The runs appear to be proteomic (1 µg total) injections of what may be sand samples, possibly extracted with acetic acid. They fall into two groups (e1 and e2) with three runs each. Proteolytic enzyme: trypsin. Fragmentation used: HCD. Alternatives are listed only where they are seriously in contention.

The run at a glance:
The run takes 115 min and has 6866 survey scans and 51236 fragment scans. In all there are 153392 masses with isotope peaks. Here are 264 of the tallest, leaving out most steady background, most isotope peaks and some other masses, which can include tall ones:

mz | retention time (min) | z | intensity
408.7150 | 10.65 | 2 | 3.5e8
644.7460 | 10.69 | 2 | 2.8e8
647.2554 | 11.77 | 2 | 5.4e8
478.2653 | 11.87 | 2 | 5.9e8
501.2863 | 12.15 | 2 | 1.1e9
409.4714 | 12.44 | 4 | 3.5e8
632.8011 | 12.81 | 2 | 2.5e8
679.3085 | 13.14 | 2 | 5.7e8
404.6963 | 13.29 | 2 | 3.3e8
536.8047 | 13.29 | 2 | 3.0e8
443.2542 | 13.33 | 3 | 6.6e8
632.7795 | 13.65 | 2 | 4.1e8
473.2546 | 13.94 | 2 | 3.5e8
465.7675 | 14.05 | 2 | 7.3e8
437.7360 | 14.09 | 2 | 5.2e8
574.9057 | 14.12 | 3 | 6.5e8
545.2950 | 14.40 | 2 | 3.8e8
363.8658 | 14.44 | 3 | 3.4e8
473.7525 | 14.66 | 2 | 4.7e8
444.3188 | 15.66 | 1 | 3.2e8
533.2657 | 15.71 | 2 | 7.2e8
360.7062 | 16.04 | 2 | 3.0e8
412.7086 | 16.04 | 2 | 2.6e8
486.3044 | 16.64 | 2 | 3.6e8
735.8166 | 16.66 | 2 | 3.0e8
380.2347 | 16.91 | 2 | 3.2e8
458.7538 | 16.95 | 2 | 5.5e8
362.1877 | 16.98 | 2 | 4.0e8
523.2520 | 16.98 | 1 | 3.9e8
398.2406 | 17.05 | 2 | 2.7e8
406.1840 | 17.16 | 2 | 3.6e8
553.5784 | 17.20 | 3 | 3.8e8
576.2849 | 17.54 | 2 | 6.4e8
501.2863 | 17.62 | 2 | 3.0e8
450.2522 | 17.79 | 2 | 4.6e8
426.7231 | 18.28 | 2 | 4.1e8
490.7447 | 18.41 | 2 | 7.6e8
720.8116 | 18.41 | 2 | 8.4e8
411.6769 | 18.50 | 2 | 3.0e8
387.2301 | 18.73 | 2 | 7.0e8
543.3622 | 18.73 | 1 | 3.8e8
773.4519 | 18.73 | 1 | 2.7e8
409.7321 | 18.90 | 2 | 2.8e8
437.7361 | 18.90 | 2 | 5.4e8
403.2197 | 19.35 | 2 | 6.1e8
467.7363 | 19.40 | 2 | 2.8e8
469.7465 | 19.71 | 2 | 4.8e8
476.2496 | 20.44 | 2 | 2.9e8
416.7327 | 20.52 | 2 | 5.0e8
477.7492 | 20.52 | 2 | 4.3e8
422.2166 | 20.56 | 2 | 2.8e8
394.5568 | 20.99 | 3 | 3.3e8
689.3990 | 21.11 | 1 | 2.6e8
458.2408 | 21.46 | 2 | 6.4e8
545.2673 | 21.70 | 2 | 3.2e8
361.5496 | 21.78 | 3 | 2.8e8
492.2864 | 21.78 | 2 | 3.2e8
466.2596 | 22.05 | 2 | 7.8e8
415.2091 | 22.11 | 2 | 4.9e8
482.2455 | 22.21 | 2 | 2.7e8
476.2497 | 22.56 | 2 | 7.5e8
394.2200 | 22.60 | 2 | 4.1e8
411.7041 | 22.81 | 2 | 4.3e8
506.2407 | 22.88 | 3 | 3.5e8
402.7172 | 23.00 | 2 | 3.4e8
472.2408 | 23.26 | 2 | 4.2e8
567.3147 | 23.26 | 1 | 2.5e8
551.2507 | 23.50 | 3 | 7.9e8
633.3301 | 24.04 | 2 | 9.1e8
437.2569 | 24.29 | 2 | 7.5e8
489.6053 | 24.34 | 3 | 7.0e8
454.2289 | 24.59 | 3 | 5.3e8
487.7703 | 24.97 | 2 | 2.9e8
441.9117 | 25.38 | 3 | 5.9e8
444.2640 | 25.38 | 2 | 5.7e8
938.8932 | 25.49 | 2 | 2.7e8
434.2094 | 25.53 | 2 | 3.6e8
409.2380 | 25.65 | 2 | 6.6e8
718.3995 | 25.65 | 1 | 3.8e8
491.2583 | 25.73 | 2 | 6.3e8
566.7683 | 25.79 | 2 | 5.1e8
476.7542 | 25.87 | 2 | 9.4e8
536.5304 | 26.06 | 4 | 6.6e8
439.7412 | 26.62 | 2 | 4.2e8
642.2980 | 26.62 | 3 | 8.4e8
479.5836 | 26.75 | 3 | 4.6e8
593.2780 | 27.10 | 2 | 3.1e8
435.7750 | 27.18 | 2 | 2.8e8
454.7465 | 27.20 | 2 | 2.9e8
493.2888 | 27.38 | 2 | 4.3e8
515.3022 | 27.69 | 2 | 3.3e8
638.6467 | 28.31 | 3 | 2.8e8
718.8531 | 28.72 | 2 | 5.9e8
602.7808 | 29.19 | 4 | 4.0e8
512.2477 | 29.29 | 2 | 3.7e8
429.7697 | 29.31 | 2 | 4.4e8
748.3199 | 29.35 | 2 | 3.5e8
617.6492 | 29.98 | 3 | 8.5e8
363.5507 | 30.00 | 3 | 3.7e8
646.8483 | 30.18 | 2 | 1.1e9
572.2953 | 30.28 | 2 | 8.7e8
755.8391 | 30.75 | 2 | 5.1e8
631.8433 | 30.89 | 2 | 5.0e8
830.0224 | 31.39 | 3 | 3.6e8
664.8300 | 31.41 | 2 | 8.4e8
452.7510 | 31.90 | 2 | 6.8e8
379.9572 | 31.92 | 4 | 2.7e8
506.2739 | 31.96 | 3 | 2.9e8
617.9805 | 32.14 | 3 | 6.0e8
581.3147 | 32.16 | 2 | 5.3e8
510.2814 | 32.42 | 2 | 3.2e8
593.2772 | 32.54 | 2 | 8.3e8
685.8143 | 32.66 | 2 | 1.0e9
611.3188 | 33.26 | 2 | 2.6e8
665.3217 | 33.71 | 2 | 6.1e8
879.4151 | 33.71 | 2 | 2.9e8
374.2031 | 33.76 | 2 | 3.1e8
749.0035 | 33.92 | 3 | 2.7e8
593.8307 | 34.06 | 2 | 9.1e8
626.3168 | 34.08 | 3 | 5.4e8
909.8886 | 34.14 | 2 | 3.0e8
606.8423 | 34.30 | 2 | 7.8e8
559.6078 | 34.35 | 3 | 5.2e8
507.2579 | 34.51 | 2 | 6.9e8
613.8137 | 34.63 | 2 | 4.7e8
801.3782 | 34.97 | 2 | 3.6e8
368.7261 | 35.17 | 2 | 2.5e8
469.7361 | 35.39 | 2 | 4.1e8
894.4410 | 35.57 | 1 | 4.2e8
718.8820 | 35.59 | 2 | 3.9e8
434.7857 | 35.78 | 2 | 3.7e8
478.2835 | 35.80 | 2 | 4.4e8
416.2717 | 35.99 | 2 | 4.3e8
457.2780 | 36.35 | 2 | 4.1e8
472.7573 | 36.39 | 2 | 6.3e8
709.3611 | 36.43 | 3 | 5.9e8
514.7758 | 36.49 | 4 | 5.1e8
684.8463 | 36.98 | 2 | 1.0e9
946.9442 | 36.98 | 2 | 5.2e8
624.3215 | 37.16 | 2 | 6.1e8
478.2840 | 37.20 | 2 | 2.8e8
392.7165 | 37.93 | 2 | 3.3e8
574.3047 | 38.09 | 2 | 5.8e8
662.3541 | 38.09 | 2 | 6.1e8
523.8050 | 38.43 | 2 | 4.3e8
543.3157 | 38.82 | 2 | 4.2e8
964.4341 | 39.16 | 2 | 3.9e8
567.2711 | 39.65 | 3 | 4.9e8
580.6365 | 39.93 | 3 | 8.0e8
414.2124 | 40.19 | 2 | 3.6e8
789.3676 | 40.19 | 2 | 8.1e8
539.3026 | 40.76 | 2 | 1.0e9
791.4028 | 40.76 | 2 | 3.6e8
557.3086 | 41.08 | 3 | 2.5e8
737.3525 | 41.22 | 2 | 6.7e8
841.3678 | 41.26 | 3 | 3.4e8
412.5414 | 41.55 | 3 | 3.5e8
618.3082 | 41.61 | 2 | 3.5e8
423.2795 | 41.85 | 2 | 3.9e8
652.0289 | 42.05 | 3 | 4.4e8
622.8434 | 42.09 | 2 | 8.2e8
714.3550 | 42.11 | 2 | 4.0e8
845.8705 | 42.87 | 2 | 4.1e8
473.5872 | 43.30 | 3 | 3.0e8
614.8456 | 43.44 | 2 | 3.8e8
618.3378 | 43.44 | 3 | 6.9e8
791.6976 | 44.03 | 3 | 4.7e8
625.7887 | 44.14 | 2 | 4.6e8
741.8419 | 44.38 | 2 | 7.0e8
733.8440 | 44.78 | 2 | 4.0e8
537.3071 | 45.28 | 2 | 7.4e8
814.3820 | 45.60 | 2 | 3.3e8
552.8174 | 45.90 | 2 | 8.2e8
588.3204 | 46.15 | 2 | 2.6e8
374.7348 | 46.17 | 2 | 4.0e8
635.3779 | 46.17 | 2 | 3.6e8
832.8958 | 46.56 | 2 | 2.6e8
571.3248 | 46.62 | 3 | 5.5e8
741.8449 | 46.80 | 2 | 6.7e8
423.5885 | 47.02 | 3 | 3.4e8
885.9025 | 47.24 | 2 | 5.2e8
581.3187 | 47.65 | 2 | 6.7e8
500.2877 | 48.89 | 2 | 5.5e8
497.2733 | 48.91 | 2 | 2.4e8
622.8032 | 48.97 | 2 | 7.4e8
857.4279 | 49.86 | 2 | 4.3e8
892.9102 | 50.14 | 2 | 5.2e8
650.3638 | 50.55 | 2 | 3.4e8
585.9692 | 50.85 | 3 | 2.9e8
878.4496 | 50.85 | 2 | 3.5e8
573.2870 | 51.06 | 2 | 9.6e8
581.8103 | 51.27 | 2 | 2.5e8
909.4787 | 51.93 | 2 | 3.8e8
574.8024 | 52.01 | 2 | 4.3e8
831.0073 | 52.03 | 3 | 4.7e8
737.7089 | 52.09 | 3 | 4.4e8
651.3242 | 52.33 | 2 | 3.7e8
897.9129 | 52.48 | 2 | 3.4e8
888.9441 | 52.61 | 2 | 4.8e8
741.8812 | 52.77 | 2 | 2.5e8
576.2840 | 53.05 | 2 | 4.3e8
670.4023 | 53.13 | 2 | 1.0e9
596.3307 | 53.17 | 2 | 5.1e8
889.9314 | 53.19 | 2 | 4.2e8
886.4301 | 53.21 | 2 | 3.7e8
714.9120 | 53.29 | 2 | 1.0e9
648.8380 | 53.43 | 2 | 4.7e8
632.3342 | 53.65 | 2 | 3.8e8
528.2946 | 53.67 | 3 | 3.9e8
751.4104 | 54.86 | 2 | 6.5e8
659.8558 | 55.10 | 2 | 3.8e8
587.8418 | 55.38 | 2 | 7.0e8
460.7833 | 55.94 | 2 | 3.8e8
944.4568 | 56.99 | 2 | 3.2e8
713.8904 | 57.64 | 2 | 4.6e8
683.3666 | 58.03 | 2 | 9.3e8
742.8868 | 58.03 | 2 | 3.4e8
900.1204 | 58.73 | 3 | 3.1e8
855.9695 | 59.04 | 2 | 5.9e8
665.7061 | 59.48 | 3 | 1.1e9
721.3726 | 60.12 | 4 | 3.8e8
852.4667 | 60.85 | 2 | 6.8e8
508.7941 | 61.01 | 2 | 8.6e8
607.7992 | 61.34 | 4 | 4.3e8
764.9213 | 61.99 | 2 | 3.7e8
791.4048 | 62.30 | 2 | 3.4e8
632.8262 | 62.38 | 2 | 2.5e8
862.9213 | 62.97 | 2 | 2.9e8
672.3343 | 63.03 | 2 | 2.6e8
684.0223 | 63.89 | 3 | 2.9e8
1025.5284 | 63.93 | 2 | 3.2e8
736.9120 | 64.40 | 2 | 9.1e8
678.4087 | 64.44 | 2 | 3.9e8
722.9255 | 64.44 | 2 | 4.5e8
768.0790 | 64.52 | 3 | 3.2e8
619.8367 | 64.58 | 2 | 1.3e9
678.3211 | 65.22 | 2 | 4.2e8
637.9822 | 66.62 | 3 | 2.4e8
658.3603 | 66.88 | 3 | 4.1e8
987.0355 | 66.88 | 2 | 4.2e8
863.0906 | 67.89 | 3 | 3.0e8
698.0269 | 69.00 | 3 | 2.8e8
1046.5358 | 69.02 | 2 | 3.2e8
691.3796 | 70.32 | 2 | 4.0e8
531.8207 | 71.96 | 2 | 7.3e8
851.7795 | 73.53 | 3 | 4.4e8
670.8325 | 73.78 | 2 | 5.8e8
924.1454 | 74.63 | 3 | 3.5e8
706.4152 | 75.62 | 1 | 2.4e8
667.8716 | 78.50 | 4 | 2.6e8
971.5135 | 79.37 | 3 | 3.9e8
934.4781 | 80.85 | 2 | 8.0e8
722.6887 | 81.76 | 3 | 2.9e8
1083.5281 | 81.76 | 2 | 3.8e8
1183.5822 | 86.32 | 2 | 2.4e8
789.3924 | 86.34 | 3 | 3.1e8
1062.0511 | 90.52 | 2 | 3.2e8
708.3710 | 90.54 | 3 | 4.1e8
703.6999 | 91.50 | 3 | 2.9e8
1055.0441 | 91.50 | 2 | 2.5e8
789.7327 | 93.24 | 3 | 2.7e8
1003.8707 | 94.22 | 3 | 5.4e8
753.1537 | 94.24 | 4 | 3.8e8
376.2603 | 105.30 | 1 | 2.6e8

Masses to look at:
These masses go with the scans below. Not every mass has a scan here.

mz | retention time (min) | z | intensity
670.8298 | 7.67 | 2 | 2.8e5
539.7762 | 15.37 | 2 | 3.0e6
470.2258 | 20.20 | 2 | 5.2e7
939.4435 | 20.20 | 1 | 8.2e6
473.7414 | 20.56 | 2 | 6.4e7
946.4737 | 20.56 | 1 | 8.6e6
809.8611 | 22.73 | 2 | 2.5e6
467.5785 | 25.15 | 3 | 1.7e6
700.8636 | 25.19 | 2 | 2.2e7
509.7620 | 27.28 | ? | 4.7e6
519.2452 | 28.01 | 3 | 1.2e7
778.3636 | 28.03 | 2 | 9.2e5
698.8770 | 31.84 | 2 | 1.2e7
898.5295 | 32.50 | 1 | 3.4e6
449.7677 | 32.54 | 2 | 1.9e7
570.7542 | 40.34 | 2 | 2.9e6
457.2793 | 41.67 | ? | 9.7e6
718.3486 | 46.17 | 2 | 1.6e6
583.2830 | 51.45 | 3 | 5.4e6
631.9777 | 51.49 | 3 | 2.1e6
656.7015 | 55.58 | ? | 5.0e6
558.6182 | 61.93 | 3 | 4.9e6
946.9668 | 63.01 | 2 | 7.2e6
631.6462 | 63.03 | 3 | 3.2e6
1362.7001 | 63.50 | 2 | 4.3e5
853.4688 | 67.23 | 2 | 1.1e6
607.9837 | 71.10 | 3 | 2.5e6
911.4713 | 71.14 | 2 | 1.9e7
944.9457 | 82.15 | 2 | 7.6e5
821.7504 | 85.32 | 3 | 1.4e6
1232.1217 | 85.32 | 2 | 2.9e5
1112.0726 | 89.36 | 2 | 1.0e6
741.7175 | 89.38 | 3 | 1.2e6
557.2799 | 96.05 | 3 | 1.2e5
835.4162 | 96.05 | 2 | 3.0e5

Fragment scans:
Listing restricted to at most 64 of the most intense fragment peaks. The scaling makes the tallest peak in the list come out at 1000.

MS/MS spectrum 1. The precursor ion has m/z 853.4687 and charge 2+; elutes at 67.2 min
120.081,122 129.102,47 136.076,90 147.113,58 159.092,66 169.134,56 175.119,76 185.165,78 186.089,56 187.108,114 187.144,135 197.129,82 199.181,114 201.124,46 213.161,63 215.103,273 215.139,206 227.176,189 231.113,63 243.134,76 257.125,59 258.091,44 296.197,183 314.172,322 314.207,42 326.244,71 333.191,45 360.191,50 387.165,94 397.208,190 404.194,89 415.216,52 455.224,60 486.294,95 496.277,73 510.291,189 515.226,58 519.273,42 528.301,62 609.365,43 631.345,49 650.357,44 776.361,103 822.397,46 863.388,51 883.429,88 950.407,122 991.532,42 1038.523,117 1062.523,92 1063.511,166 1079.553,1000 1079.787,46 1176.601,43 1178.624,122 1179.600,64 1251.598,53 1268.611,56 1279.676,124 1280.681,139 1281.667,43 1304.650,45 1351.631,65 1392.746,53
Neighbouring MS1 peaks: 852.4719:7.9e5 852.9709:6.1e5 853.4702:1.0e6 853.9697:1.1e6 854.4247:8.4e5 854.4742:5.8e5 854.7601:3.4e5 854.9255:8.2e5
Peptide call: DVVITVPVYFTPAER, probability 0.90
Peaks accounted for:
y1	175.119
y7	883.429
y9	1079.553
y10	1178.624
y11	1279.676
y12	1392.746
b2	215.103
b3	314.172
b5	528.301
y4-NH3	455.224
y9-NH3	1062.523
b5-H2O	510.291
b6-H2O	609.365
a2	187.108
internal VP-CO	169.134
internal VI-CO	185.165
internal IT-CO	187.144
internal VP	197.129
internal TV	201.124
internal VI	213.161
internal IT	215.139
internal VPV	296.197
internal VIT	314.207
internal PVY	360.191
immonium F	120.081
immonium Y	136.076
y11 isotope	1280.681

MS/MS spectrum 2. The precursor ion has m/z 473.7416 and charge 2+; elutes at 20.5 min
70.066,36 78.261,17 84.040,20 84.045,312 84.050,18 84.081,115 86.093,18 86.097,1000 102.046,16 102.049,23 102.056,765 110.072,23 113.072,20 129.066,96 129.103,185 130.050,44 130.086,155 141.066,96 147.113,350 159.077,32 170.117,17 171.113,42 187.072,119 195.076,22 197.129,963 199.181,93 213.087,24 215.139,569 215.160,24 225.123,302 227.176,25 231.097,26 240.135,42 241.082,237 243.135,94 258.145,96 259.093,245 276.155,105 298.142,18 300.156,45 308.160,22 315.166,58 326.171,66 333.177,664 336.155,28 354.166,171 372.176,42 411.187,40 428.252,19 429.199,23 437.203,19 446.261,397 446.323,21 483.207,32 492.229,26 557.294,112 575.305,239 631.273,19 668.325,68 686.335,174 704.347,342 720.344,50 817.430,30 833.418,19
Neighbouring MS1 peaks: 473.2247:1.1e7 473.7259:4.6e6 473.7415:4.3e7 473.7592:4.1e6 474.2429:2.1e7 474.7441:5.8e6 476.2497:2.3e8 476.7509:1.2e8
Peptide call: ELEELGEK, probability 0.99
Peaks accounted for:
y1	147.113
y2	276.155
y3	333.177
y4	446.261
y5	575.305
y6	704.347
y7	817.430
b2	243.135
b3	372.176
y1-H2O	129.103
y1-NH3	130.086
y2-H2O	258.145
y3-H2O	315.166
y4-H2O	428.252
y5-H2O	557.294
y6-H2O	686.335
b2-H2O	225.123
b3-H2O	354.166
b4-H2O	483.207
a1	102.056
a2	215.139
internal GE-CO	159.077
internal LG	171.113
internal GE	187.072
internal EE-CO	231.097
internal EE-H2O	241.082
internal EE	259.093
internal ELG	300.156
internal EELG	429.199
immonium E-H2O	84.045
immonium K-NH3	84.081
immonium L/I	86.097

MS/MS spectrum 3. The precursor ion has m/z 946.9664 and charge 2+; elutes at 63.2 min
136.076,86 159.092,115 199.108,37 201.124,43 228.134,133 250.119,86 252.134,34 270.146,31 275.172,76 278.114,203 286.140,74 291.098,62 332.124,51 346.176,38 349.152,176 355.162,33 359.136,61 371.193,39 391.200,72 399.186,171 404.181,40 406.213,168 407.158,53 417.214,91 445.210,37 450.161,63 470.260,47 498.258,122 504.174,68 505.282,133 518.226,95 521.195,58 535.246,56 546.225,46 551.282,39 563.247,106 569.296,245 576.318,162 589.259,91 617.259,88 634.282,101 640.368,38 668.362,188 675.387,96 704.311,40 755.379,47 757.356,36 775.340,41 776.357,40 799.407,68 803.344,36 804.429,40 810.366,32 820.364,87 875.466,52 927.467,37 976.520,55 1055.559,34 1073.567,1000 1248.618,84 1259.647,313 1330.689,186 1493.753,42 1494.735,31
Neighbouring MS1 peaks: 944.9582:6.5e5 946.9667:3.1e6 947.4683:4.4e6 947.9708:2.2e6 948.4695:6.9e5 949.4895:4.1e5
Peptide call: GDINYAWPTAEVAVMGAK, probability 0.99
Peaks accounted for:
y3	275.172
y4	406.213
y5	505.282
y6	576.318
y7	675.387
y8	804.429
y9	875.466
y10	976.520
y11	1073.567
y12	1259.647
y13	1330.689
y14	1493.753
b3	286.140
b5	563.247
b6	634.282
b7	820.364
y2-NH3	201.124
y11-H2O	1055.559
b5-NH3	546.225
b6-NH3	617.259
b7-NH3	803.344
internal PT	199.108
internal IN	228.134
internal NY-CO	250.119
internal PTA-H2O	252.134
internal PTA	270.146
internal NY	278.114
internal NYA	349.152
internal AEVA	371.193
internal INY	391.200
internal PTAE	399.186
internal PTAEV	498.258
internal PTAEVA	569.296
immonium Y	136.076
immonium W	159.092

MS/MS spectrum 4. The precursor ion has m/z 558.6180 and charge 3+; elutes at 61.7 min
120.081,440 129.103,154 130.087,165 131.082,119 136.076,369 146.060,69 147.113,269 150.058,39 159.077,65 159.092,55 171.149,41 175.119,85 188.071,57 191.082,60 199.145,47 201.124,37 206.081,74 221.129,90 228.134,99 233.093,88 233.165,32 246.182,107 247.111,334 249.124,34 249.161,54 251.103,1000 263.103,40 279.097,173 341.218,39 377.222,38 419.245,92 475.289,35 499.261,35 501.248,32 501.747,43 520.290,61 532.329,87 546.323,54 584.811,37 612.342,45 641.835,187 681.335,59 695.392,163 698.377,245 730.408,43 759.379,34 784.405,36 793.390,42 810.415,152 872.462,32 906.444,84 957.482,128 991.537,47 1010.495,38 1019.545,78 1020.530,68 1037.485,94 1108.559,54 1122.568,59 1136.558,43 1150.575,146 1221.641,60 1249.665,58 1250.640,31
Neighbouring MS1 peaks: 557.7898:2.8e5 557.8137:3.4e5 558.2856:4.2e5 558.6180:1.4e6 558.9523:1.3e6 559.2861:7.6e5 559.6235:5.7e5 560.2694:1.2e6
Peptide call: DYLNEVRPYFMVK, probability 0.99
Peaks accounted for:
y1	147.113
y2	246.182
y3	377.222
y6	784.405
y8^2	520.290
y9^2	584.811
y10^2	641.835
y11^2	698.377
b2	279.097
y1-H2O	129.103
y1-NH3	130.087
a2	251.103
internal LN	228.134
internal NEVR	499.261
immonium F	120.081
immonium Y	136.076

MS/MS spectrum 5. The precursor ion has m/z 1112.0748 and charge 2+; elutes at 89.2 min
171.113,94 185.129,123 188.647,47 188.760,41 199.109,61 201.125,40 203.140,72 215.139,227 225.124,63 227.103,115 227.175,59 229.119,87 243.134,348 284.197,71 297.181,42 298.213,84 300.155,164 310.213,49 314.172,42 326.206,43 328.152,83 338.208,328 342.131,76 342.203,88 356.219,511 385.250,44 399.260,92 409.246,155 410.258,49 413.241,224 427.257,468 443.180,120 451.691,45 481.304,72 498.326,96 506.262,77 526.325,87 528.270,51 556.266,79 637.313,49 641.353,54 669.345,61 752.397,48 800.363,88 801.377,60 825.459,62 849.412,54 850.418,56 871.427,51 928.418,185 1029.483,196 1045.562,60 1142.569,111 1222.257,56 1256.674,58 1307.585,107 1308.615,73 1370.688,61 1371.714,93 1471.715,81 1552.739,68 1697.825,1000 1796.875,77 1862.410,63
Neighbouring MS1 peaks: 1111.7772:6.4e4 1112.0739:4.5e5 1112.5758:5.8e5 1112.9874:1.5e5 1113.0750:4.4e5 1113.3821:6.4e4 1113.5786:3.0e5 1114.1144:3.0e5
Peptide call: ELLAVPETDLLTGAYMDMLK, probability 0.99
Peaks accounted for:
y4	506.262
y5	637.313
y6	800.363
y8	928.418
y9	1029.483
y10	1142.569
y12	1370.688
y13	1471.715
y15	1697.825
y15^2	849.412
y16	1796.875
b2	243.134
b3	356.219
b4	427.257
b5	526.325
b2-H2O	225.124
b3-H2O	338.208
b4-H2O	409.246
a2	215.139
a4	399.260
a5	498.326
internal AV	171.113
internal LA	185.129
internal PE-CO	199.109
internal DL-CO	201.125
internal PE	227.103
internal LL	227.175
internal DL	229.119
internal LAV	284.197
internal LLA	298.213
internal PET	328.152
internal DLL	342.203
internal PETD	443.180
internal PETDL	556.266
internal PETDLL	669.345

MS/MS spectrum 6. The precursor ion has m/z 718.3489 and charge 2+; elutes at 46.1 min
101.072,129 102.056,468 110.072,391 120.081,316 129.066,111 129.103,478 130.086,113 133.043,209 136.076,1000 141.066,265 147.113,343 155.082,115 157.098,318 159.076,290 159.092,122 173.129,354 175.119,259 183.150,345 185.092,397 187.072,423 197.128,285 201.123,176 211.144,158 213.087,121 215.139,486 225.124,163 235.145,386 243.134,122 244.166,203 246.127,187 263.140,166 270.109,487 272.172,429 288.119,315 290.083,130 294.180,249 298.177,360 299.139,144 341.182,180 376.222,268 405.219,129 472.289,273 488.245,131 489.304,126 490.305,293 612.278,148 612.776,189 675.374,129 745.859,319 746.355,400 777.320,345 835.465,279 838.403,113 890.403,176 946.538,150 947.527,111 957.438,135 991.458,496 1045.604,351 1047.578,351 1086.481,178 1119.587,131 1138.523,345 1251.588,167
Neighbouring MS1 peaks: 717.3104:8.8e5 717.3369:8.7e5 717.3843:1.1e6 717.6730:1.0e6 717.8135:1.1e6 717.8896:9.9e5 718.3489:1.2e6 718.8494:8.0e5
Peptide call: SPLFTIC[Carbamidomethyl]ESEPR, probability 0.99
Peaks accounted for:
y1	175.119
y2	272.172
y4	488.245
y6	777.320
y7	890.403
y8	991.458
y9	1138.523
b2	185.092
b3	298.177
a2	157.098
immonium E	102.056
immonium F	120.081
immonium C(cam)	133.043
Apparently also in the isolation window: GETVTGTIWITQK [z=2] - y1 147.113, b2 187.072, b3 288.119, y3 376.222, y4 489.304, y8 946.538, y9 1047.578

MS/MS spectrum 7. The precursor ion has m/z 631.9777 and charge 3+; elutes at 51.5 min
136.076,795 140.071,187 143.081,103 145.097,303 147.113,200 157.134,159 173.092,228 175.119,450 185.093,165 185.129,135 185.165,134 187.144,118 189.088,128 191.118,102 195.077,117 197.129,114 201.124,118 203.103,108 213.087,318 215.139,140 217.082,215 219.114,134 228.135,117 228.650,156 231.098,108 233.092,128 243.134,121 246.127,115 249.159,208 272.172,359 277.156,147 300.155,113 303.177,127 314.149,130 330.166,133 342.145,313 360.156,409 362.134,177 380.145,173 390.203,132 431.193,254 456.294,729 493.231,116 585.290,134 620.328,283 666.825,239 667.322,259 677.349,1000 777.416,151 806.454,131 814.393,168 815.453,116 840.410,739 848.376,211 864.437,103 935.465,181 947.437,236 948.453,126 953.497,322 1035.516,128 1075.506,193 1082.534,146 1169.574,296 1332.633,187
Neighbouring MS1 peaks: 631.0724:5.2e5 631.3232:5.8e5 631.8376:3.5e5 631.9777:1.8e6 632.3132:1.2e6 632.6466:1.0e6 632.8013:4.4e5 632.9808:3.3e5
Peptide call: ETFAIYSELYGPNHPR, probability 0.99
Peaks accounted for:
y1	175.119
y2	272.172
y5	620.328
y6	677.349
y7	840.410
y8	953.497
y9	1082.534
y10	1169.574
y10^2	585.290
y11	1332.633
y11^2	666.825
b2	231.098
b2-H2O	213.087
b3-H2O	360.156
b4-H2O	431.193
a2	203.103
internal AI-CO	157.134
internal AI	185.129
internal SE-CO	189.088
internal FA-CO	191.118
internal EL-CO	215.139
internal SE	217.082
internal FA	219.114
internal EL	243.134
internal IY-CO	249.159
internal IY	277.156
internal SEL	330.166
internal YSE-H2O	362.134
internal YSE	380.145
internal IYSE	493.231
immonium Y	136.076
y11^2 isotope	667.322

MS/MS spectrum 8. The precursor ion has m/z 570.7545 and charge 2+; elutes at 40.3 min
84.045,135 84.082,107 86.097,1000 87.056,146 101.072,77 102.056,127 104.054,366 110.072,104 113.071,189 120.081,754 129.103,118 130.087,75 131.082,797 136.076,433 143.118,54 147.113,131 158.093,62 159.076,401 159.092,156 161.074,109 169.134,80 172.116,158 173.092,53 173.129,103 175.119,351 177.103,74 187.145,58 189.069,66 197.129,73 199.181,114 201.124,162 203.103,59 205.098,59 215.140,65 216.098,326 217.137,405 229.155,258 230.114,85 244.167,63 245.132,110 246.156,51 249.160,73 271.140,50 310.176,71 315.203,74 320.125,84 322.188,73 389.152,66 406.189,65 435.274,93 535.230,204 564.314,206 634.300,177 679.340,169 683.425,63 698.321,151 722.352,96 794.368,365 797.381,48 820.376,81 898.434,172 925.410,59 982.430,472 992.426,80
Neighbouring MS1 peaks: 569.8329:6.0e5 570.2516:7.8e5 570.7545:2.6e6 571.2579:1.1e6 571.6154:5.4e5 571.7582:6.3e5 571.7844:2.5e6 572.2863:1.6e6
Peptide call: SAGMDDELFR, probability 0.99
Peaks accounted for:
y1	175.119
y2	322.188
y3	435.274
y4	564.314
y5	679.340
y6	794.368
y7	925.410
y8	982.430
b2	159.076
b3	216.098
y1-NH3	158.093
a2	131.082
internal GM-CO	161.074
internal GM	189.069
immonium E-H2O	84.045
immonium L/I	86.097
immonium E	102.056
immonium M	104.054
immonium F	120.081

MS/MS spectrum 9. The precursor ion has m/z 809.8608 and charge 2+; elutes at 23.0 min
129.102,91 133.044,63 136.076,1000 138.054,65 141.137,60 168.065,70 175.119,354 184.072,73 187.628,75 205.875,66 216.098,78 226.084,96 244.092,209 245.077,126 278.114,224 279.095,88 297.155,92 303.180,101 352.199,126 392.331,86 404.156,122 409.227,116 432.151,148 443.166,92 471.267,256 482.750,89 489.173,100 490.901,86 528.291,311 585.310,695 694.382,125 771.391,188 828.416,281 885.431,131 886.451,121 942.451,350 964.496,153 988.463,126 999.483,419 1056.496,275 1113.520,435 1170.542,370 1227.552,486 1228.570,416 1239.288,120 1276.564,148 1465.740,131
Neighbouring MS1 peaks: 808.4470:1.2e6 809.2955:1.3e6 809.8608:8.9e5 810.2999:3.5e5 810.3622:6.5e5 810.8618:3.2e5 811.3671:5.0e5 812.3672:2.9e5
Peptide call: GGYNGGGGGGGGWGGPAQR, probability 0.99
Peaks accounted for:
y1	175.119
y2	303.180
y4	471.267
y5	528.291
y6	585.310
y7	771.391
y8	828.416
y9	885.431
y10	942.451
y11	999.483
y12	1056.496
y13	1113.520
y14	1170.542
y15	1227.552
b3	278.114
b5-NH3	432.151
b6-NH3	489.173
internal PAQ	297.155
immonium Y	136.076

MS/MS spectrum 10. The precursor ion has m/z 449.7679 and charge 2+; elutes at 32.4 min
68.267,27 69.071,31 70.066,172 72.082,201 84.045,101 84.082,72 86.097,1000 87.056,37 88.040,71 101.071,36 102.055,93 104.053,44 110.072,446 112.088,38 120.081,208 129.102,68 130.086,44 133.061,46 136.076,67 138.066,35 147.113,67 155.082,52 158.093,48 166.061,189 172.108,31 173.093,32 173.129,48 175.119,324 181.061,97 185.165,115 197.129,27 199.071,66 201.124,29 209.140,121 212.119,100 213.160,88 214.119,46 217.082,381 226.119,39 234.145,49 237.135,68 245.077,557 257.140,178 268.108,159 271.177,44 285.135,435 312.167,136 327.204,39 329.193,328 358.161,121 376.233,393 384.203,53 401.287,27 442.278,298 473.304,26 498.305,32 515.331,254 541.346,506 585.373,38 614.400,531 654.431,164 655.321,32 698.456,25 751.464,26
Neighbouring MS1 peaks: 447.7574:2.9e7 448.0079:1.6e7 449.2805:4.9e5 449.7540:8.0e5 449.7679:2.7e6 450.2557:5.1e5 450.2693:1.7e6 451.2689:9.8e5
Peptide call: FHVNLLR, probability 0.99
Peaks accounted for:
y1	175.119
y3	401.287
y4	515.331
y5	614.400
y6	751.464
y6^2	376.233
b2	285.135
b3	384.203
y1-NH3	158.093
y2-NH3	271.177
y4-NH3	498.305
a2	257.140
internal HV-CO	209.140
internal VN	214.119
internal HV	237.135
internal VNL	327.204
immonium V	72.082
immonium L/I	86.097
immonium N	87.056
immonium H	110.072
immonium R-NH3	112.088
immonium F	120.081

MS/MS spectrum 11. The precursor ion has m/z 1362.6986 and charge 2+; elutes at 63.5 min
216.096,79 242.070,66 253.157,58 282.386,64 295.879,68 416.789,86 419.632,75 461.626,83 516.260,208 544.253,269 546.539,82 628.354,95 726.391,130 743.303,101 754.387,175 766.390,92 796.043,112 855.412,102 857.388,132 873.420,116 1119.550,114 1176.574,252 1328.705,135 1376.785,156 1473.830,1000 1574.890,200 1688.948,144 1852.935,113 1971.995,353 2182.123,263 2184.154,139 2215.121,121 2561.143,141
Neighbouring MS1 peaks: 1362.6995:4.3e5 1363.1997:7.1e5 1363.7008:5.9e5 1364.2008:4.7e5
Peptide call: EMIANNSLYNTPPTGGIYTTNLVLK, probability 0.60
Peaks accounted for:
y13	1376.785
y14	1473.830
y15	1574.890
y16	1688.948
b8	873.420
b7-NH3	743.303
b8-H2O	855.412

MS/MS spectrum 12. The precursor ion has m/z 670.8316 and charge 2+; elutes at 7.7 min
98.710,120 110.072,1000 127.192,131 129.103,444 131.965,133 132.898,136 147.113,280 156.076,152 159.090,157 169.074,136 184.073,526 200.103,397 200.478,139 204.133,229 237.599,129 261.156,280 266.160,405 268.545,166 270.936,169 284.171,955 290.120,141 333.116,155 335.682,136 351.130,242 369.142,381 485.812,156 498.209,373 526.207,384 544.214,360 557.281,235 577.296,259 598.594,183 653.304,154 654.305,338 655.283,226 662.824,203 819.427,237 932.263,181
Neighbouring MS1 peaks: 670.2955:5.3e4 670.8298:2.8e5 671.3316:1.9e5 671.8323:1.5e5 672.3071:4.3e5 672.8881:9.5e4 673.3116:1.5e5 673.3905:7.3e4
Peptide call: AQANHELSQTGGK, probability 0.99
Peaks accounted for:
y1	147.113
y2	204.133
y3	261.156
y6	577.296
y8	819.427
b2	200.103
y1-H2O	129.103
immonium H	110.072

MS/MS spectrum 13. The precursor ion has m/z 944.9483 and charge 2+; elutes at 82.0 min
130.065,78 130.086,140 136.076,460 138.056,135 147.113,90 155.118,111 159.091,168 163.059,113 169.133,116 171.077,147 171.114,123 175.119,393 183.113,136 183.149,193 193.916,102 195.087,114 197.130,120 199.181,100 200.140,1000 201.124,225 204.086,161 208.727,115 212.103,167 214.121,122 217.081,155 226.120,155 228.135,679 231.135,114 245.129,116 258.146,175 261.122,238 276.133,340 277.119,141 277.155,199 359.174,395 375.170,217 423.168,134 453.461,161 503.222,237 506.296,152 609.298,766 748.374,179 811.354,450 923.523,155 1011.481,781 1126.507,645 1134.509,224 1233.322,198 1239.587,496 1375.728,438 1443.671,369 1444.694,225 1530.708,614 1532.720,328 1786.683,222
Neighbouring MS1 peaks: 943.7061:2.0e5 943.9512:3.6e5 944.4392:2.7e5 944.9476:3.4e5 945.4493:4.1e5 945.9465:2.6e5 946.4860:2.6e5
Peptide call: NLMSGFLDSISDTGFER, probability 0.90
Peaks accounted for:
y1	175.119
y5	609.298
y7	811.354
y9	1011.481
y10	1126.507
y11	1239.587
y13	1443.671
y14	1530.708
b2	228.135
b3	359.174
b5	503.222
a2	200.140
internal SI-H2O	183.113
internal SI	201.124
internal DT	217.081
internal FE	277.119
internal MSGF	423.168

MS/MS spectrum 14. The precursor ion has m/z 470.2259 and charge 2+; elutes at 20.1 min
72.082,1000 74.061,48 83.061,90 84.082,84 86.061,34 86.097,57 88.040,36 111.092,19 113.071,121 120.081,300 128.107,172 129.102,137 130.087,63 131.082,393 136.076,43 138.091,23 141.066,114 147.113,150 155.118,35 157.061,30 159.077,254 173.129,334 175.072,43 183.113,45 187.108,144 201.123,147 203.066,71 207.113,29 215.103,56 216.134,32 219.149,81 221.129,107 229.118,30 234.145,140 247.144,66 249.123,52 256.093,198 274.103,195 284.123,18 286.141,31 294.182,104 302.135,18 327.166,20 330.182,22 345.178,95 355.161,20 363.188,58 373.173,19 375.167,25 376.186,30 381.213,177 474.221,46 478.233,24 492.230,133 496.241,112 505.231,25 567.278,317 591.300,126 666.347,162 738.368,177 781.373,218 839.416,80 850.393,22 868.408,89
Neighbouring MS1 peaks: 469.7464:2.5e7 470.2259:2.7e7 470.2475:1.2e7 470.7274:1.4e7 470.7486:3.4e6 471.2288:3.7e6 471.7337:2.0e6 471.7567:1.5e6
Peptide call: ASDVADSFK, probability 0.99
Peaks accounted for:
y1	147.113
y2	294.182
y3	381.213
y4	496.241
y5	567.278
y6	666.347
y7	781.373
y8	868.408
b2	159.077
b3	274.103
b4	373.173
y1-H2O	129.102
y1-NH3	130.087
y4-H2O	478.233
y8-H2O	850.393
b2-H2O	141.066
b3-H2O	256.093
b4-H2O	355.161
a2	131.082
a4	345.178
internal SD-CO	175.072
internal DV-CO	187.108
internal SD	203.066
internal DV	215.103
internal SDV-H2O	284.123
internal DVA	286.141
internal SDV	302.135
immonium V	72.082
immonium K-NH3	84.082
immonium D	88.040
immonium F	120.081
Apparently also in the isolation window: VTFVEESK [z=2] - b2 201.123, y2 234.145, y3 363.188, y4 492.230, y5 591.300, y6 738.368, y7 839.416

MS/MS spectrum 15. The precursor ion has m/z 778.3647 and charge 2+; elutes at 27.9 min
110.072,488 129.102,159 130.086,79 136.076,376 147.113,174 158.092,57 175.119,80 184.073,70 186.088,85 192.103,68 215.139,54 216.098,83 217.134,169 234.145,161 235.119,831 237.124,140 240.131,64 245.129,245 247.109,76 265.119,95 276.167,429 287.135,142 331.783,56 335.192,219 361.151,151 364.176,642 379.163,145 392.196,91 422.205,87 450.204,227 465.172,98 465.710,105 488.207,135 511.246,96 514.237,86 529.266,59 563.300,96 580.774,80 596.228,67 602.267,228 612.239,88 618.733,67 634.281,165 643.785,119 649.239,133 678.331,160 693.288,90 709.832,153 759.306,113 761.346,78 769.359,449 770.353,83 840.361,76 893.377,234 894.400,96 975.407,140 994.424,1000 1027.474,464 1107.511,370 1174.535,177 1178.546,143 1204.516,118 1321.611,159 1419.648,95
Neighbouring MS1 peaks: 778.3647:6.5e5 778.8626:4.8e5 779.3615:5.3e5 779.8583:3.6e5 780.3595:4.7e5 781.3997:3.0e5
Peptide call: HPFFPHDDIDTSK, probability 0.99
Peaks accounted for:
y1	147.113
y2	234.145
y3	335.192
y5	563.300
y6	678.331
y8^2	465.710
y9	1027.474
y9^2	514.237
y10	1174.535
y11	1321.611
y12^2	709.832
b2	235.119
y1-H2O	129.102
y1-NH3	130.086
b3-H2O	364.176
b4-H2O	511.246
b8-H2O	975.407
b8-H2O^2	488.207
b10-H2O^2	602.267
precursor-H2O^2	769.359
internal PF-CO	217.134
internal PF	245.129
internal PFF	392.196
internal PHDD	465.172
internal PHDDID	693.288
immonium H	110.072

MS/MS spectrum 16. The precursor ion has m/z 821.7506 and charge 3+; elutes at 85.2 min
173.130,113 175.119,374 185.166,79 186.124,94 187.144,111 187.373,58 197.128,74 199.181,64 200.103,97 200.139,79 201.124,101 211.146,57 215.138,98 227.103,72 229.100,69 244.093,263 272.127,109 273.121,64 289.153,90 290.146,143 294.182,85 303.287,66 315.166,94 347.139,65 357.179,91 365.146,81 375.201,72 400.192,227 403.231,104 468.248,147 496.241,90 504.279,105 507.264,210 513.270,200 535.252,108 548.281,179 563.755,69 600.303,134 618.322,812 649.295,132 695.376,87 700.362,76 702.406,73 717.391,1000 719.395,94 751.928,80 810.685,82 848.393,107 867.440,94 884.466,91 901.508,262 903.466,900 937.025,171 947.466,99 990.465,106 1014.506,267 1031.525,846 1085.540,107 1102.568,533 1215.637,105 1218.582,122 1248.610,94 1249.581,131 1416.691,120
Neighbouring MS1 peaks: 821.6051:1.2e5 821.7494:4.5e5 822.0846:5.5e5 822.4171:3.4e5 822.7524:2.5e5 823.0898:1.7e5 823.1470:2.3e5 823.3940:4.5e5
Peptide call: GVDQLSLGNYSNLAQWVNTLDR, probability 0.99
Peaks accounted for:
y1	175.119
y2	290.146
y3	403.231
y4	504.279
y5	618.322
y6	717.391
y7	903.466
y8	1031.525
y9	1102.568
y10	1215.637
b3	272.127
b5	513.270
b6	600.303
b12	1248.610
y2-NH3	273.121
y6-NH3	700.362
y8-NH3	1014.506
y8-H2O^2	507.264
y9-NH3	1085.540
b5-NH3	496.241
b7-H2O	695.376
internal LS-CO	173.130
internal TL-CO	187.144
internal TL-H2O	197.128
internal AQ	200.103
internal LS	201.124
internal TL	215.138
internal DQ	244.093
internal SNL	315.166
internal DQL	357.179
internal NYS	365.146

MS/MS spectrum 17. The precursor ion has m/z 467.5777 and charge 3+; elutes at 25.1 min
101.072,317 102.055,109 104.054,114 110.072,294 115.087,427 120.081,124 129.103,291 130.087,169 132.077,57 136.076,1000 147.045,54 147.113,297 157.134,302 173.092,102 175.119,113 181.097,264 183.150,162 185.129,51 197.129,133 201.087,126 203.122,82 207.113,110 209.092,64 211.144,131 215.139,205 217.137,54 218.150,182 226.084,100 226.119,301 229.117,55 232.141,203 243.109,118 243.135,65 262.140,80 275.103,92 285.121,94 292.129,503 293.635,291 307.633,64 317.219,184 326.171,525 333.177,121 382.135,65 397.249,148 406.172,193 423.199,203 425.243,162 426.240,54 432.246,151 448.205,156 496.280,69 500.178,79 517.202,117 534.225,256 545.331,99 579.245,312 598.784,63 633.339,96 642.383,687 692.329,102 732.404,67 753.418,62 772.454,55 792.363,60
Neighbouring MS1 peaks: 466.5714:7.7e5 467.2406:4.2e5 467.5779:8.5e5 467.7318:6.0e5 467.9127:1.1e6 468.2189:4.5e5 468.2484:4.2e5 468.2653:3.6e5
Peptide call: YQNQPQPLDVAK, probability 0.99
Peaks accounted for:
y1	147.113
y2	218.150
y3	317.219
y4	432.246
y5	545.331
y6	642.383
b2	292.129
b3	406.172
y1-H2O	129.103
y1-NH3	130.087
y7-NH3	753.418
y8-H2O^2	425.243
b2-NH3	275.103
b4-NH3	517.202
internal PLD	326.171
internal PLDVA	496.280
immonium Q	101.072
immonium Y	136.076
Apparently also in the isolation window: ELIMDADK [z=2] - b2 243.135, y2 262.140, y3 333.177, y4 448.205, y5 579.245, y6 692.329

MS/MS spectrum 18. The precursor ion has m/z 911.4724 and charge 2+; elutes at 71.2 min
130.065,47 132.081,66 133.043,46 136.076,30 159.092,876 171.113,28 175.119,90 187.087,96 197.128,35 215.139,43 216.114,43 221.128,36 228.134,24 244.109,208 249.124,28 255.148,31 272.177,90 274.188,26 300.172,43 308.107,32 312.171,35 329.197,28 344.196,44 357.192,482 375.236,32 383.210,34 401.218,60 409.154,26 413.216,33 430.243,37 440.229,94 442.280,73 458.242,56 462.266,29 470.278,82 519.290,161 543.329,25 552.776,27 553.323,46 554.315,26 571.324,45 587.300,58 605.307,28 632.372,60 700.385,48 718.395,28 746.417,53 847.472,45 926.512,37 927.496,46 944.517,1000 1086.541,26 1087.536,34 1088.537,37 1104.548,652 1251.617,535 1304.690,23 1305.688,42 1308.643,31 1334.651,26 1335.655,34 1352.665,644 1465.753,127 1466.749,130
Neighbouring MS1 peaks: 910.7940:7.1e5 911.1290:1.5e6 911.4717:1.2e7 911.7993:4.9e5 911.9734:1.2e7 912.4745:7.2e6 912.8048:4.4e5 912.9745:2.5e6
Peptide call: LGWLTFC[Carbamidomethyl]PTNLGSTVR, probability 0.99
Peaks accounted for:
y1	175.119
y2	274.188
y3	375.236
y4	462.266
y5	519.290
y6	632.372
y7	746.417
y8	847.472
y9	944.517
y10	1104.548
y10^2	552.776
y11	1251.617
y12	1352.665
y13	1465.753
b2	171.113
b3	357.192
b4	470.278
b5	571.324
b6	718.395
y9-H2O	926.512
y9-NH3	927.496
y10-H2O	1086.541
y12-H2O	1334.651
b6-H2O	700.385
a3	329.197
a4	442.280
a5	543.329
internal LT-H2O	197.128
internal LT	215.139
internal GW-CO	216.114
internal TF-CO	221.128
internal NL	228.134
internal GW	244.109
internal TF	249.124
internal WL-CO	272.177
internal WL	300.172
internal FC[Carbamidomethyl]	308.107
internal WLT-H2O	383.210
internal WLT	401.218
internal TFC[Carbamidomethyl]	409.154
internal GWLT	458.242
immonium C(cam)	133.043
immonium W	159.092
y10-H2O isotope	1087.536
y10-H2O 2nd isotope	1088.537
y12-H2O isotope	1335.655
y13 isotope	1466.749

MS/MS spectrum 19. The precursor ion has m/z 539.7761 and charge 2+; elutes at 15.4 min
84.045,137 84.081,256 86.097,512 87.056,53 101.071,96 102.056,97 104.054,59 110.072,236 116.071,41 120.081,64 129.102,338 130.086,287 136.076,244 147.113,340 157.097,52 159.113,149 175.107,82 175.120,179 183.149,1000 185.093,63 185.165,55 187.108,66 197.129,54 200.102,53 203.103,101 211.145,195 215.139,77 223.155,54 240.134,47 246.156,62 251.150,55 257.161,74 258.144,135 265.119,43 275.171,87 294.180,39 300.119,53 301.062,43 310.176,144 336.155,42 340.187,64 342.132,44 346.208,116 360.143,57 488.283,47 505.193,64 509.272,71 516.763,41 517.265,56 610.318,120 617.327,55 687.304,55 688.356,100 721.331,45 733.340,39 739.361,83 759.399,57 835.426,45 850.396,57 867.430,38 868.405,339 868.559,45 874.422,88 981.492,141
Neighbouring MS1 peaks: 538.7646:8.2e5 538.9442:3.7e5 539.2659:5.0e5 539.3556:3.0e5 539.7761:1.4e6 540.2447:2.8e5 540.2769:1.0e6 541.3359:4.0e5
Peptide call: PIEETYAQK, probability 0.99
Peaks accounted for:
y1	147.113
y2	275.171
y3	346.208
y4	509.272
y5	610.318
y6	739.361
y7	868.405
y8	981.492
b2	211.145
b3	340.187
b6	733.340
y1-H2O	129.102
y1-NH3	130.086
y2-H2O	257.161
y2-NH3	258.144
y7-H2O	850.396
a2	183.149
internal AQ	200.102
internal TY	265.119
internal TYA	336.155
internal EET-H2O	342.132
internal EET	360.143
immonium E-H2O	84.045
immonium K-NH3	84.081
immonium L/I	86.097
immonium Q	101.071
immonium E	102.056
immonium Y	136.076

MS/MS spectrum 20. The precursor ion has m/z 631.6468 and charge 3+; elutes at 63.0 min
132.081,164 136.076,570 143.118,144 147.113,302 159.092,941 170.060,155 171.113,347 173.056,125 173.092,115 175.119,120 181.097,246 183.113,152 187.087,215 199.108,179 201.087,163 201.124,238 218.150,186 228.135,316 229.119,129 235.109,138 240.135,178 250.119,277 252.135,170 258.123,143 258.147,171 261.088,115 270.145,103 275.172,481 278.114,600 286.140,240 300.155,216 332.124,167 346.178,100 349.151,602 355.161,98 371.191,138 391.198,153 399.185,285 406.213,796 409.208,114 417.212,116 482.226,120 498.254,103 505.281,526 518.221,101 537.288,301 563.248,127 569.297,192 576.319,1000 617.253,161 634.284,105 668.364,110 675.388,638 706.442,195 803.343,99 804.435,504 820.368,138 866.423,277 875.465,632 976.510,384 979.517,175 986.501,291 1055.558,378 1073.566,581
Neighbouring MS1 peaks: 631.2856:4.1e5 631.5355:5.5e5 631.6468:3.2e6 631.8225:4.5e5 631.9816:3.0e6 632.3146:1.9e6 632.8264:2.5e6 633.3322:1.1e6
The same neutral mass as scan 3, at another charge and at about the same time. Recurring here: that scan's y4, y5, y6, y7, y8, y9, y10 and y11.
Peptide call: GDINYAWPTAEVAVMGAK, probability 0.99
Peaks accounted for:
y1	147.113
y2	218.150
y3	275.172
y4	406.213
y5	505.281
y6	576.319
y7	675.388
y8	804.435
y9	875.465
y10	976.510
y11	1073.566
y11^2	537.288
b2	173.056
b3	286.140
b5	563.248
b6	634.284
b7	820.368
y2-NH3	201.124
y11-H2O	1055.558
b6-NH3	617.253
b7-NH3	803.343
a3	258.147
internal VA-CO	143.118
internal VA	171.113
internal TA	173.092
internal PT-H2O	181.097
internal PT	199.108
internal AE	201.087
internal IN	228.135
internal DI	229.119
internal YA	235.109
internal NY-CO	250.119
internal PTA-H2O	252.135
internal AW	258.123
internal PTA	270.145
internal NY	278.114
internal AEV	300.155
internal NYA	349.151
internal AEVA	371.191
internal INY	391.198
internal PTAE	399.185
internal PTAEV	498.254
internal PTAEVA	569.297
immonium Y	136.076
immonium W	159.092

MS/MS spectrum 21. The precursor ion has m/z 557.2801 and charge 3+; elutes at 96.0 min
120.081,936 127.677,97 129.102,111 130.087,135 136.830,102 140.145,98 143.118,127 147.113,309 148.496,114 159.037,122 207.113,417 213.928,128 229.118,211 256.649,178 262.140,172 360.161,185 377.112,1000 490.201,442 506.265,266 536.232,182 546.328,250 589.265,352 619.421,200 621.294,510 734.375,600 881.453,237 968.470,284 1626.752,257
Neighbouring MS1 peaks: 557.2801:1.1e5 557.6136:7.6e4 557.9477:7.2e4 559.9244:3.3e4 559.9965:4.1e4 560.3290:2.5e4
Peptide call: C[Carbamidomethyl]TDLVISFIDMLDK, probability 0.99
Peaks accounted for:
y1	147.113
y2	262.140
y4	506.265
y5	621.294
y6	734.375
y7	881.453
y8	968.470
b3	377.112
b4	490.201
b5	589.265
y1-H2O	129.102
y1-NH3	130.087
internal DL	229.118
internal IDM	360.161
immonium F	120.081

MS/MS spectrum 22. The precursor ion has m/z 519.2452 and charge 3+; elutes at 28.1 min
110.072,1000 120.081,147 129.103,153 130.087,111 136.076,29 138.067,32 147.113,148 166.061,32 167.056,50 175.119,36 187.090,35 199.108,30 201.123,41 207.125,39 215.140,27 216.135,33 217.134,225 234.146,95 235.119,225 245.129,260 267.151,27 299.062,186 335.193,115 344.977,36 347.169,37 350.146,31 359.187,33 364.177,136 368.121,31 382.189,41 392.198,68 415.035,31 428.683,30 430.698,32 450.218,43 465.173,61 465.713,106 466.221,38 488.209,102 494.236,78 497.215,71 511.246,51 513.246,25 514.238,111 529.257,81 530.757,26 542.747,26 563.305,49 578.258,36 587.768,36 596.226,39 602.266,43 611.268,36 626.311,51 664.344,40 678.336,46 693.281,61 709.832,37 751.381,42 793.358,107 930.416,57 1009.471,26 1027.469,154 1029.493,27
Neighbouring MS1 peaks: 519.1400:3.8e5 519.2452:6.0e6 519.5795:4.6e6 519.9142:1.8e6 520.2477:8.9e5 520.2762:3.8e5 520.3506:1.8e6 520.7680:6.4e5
The same neutral mass as scan 15, at another charge and at about the same time. The peaks in common include scan 15's y2, y3, y5, y6, y8^2, y9, y9^2 and y12^2.
Peptide call: HPFFPHDDIDTSK, probability 0.99
Peaks accounted for:
y1	147.113
y2	234.146
y3	335.193
y4	450.218
y5	563.305
y6	678.336
y7	793.358
y8	930.416
y8^2	465.713
y9	1027.469
y9^2	514.238
y10^2	587.768
y12^2	709.832
b2	235.119
b3	382.189
b4	529.257
b5	626.311
b8^2	497.215
b10^2	611.268
y1-H2O	129.103
y1-NH3	130.087
y2-H2O	216.135
y9-H2O	1009.471
b3-H2O	364.177
b4-H2O	511.246
b7-H2O^2	430.698
b8-H2O^2	488.209
b10-H2O^2	602.266
a2	207.125
precursor-H2O^3	513.246
internal PF-CO	217.134
internal PF	245.129
internal PHD	350.146
internal HDD	368.121
internal PFF	392.198
internal PHDD	465.173
internal PHDDI	578.258
internal PHDDID	693.281
immonium H	110.072
immonium F	120.081

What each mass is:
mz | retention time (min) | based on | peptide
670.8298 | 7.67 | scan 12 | AQANHELSQTGGK
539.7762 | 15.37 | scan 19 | PIEETYAQK
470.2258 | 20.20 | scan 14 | ASDVADSFK
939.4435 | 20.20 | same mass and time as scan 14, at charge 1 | ASDVADSFK
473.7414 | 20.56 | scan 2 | ELEELGEK
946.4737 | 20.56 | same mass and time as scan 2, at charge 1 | ELEELGEK
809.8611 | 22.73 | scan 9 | GGYNGGGGGGGGWGGPAQR
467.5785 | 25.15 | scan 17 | YQNQPQPLDVAK
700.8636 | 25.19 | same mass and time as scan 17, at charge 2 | YQNQPQPLDVAK
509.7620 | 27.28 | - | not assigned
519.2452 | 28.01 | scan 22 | HPFFPHDDIDTSK
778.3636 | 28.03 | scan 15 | HPFFPHDDIDTSK
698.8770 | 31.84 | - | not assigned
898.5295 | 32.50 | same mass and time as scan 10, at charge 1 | FHVNLLR
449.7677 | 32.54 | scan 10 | FHVNLLR
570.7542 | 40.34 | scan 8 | SAGMDDELFR
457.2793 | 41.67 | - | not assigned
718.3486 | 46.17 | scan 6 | SPLFTIC[Carbamidomethyl]ESEPR
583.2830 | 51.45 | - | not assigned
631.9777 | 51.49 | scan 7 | ETFAIYSELYGPNHPR
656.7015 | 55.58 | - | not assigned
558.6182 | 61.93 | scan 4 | DYLNEVRPYFMVK
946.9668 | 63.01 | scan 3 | GDINYAWPTAEVAVMGAK
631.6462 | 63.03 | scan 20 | GDINYAWPTAEVAVMGAK
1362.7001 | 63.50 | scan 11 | EMIANNSLYNTPPTGGIYTTNLVLK (uncertain)
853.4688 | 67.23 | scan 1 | DVVITVPVYFTPAER
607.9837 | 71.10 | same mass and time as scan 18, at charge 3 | LGWLTFC[Carbamidomethyl]PTNLGSTVR
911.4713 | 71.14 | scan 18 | LGWLTFC[Carbamidomethyl]PTNLGSTVR
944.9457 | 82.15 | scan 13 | NLMSGFLDSISDTGFER
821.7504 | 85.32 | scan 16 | GVDQLSLGNYSNLAQWVNTLDR
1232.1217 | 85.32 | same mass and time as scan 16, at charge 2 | GVDQLSLGNYSNLAQWVNTLDR
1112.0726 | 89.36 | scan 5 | ELLAVPETDLLTGAYMDMLK
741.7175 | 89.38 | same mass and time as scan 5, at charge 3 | ELLAVPETDLLTGAYMDMLK
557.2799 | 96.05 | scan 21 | C[Carbamidomethyl]TDLVISFIDMLDK
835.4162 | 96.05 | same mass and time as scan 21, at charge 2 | C[Carbamidomethyl]TDLVISFIDMLDK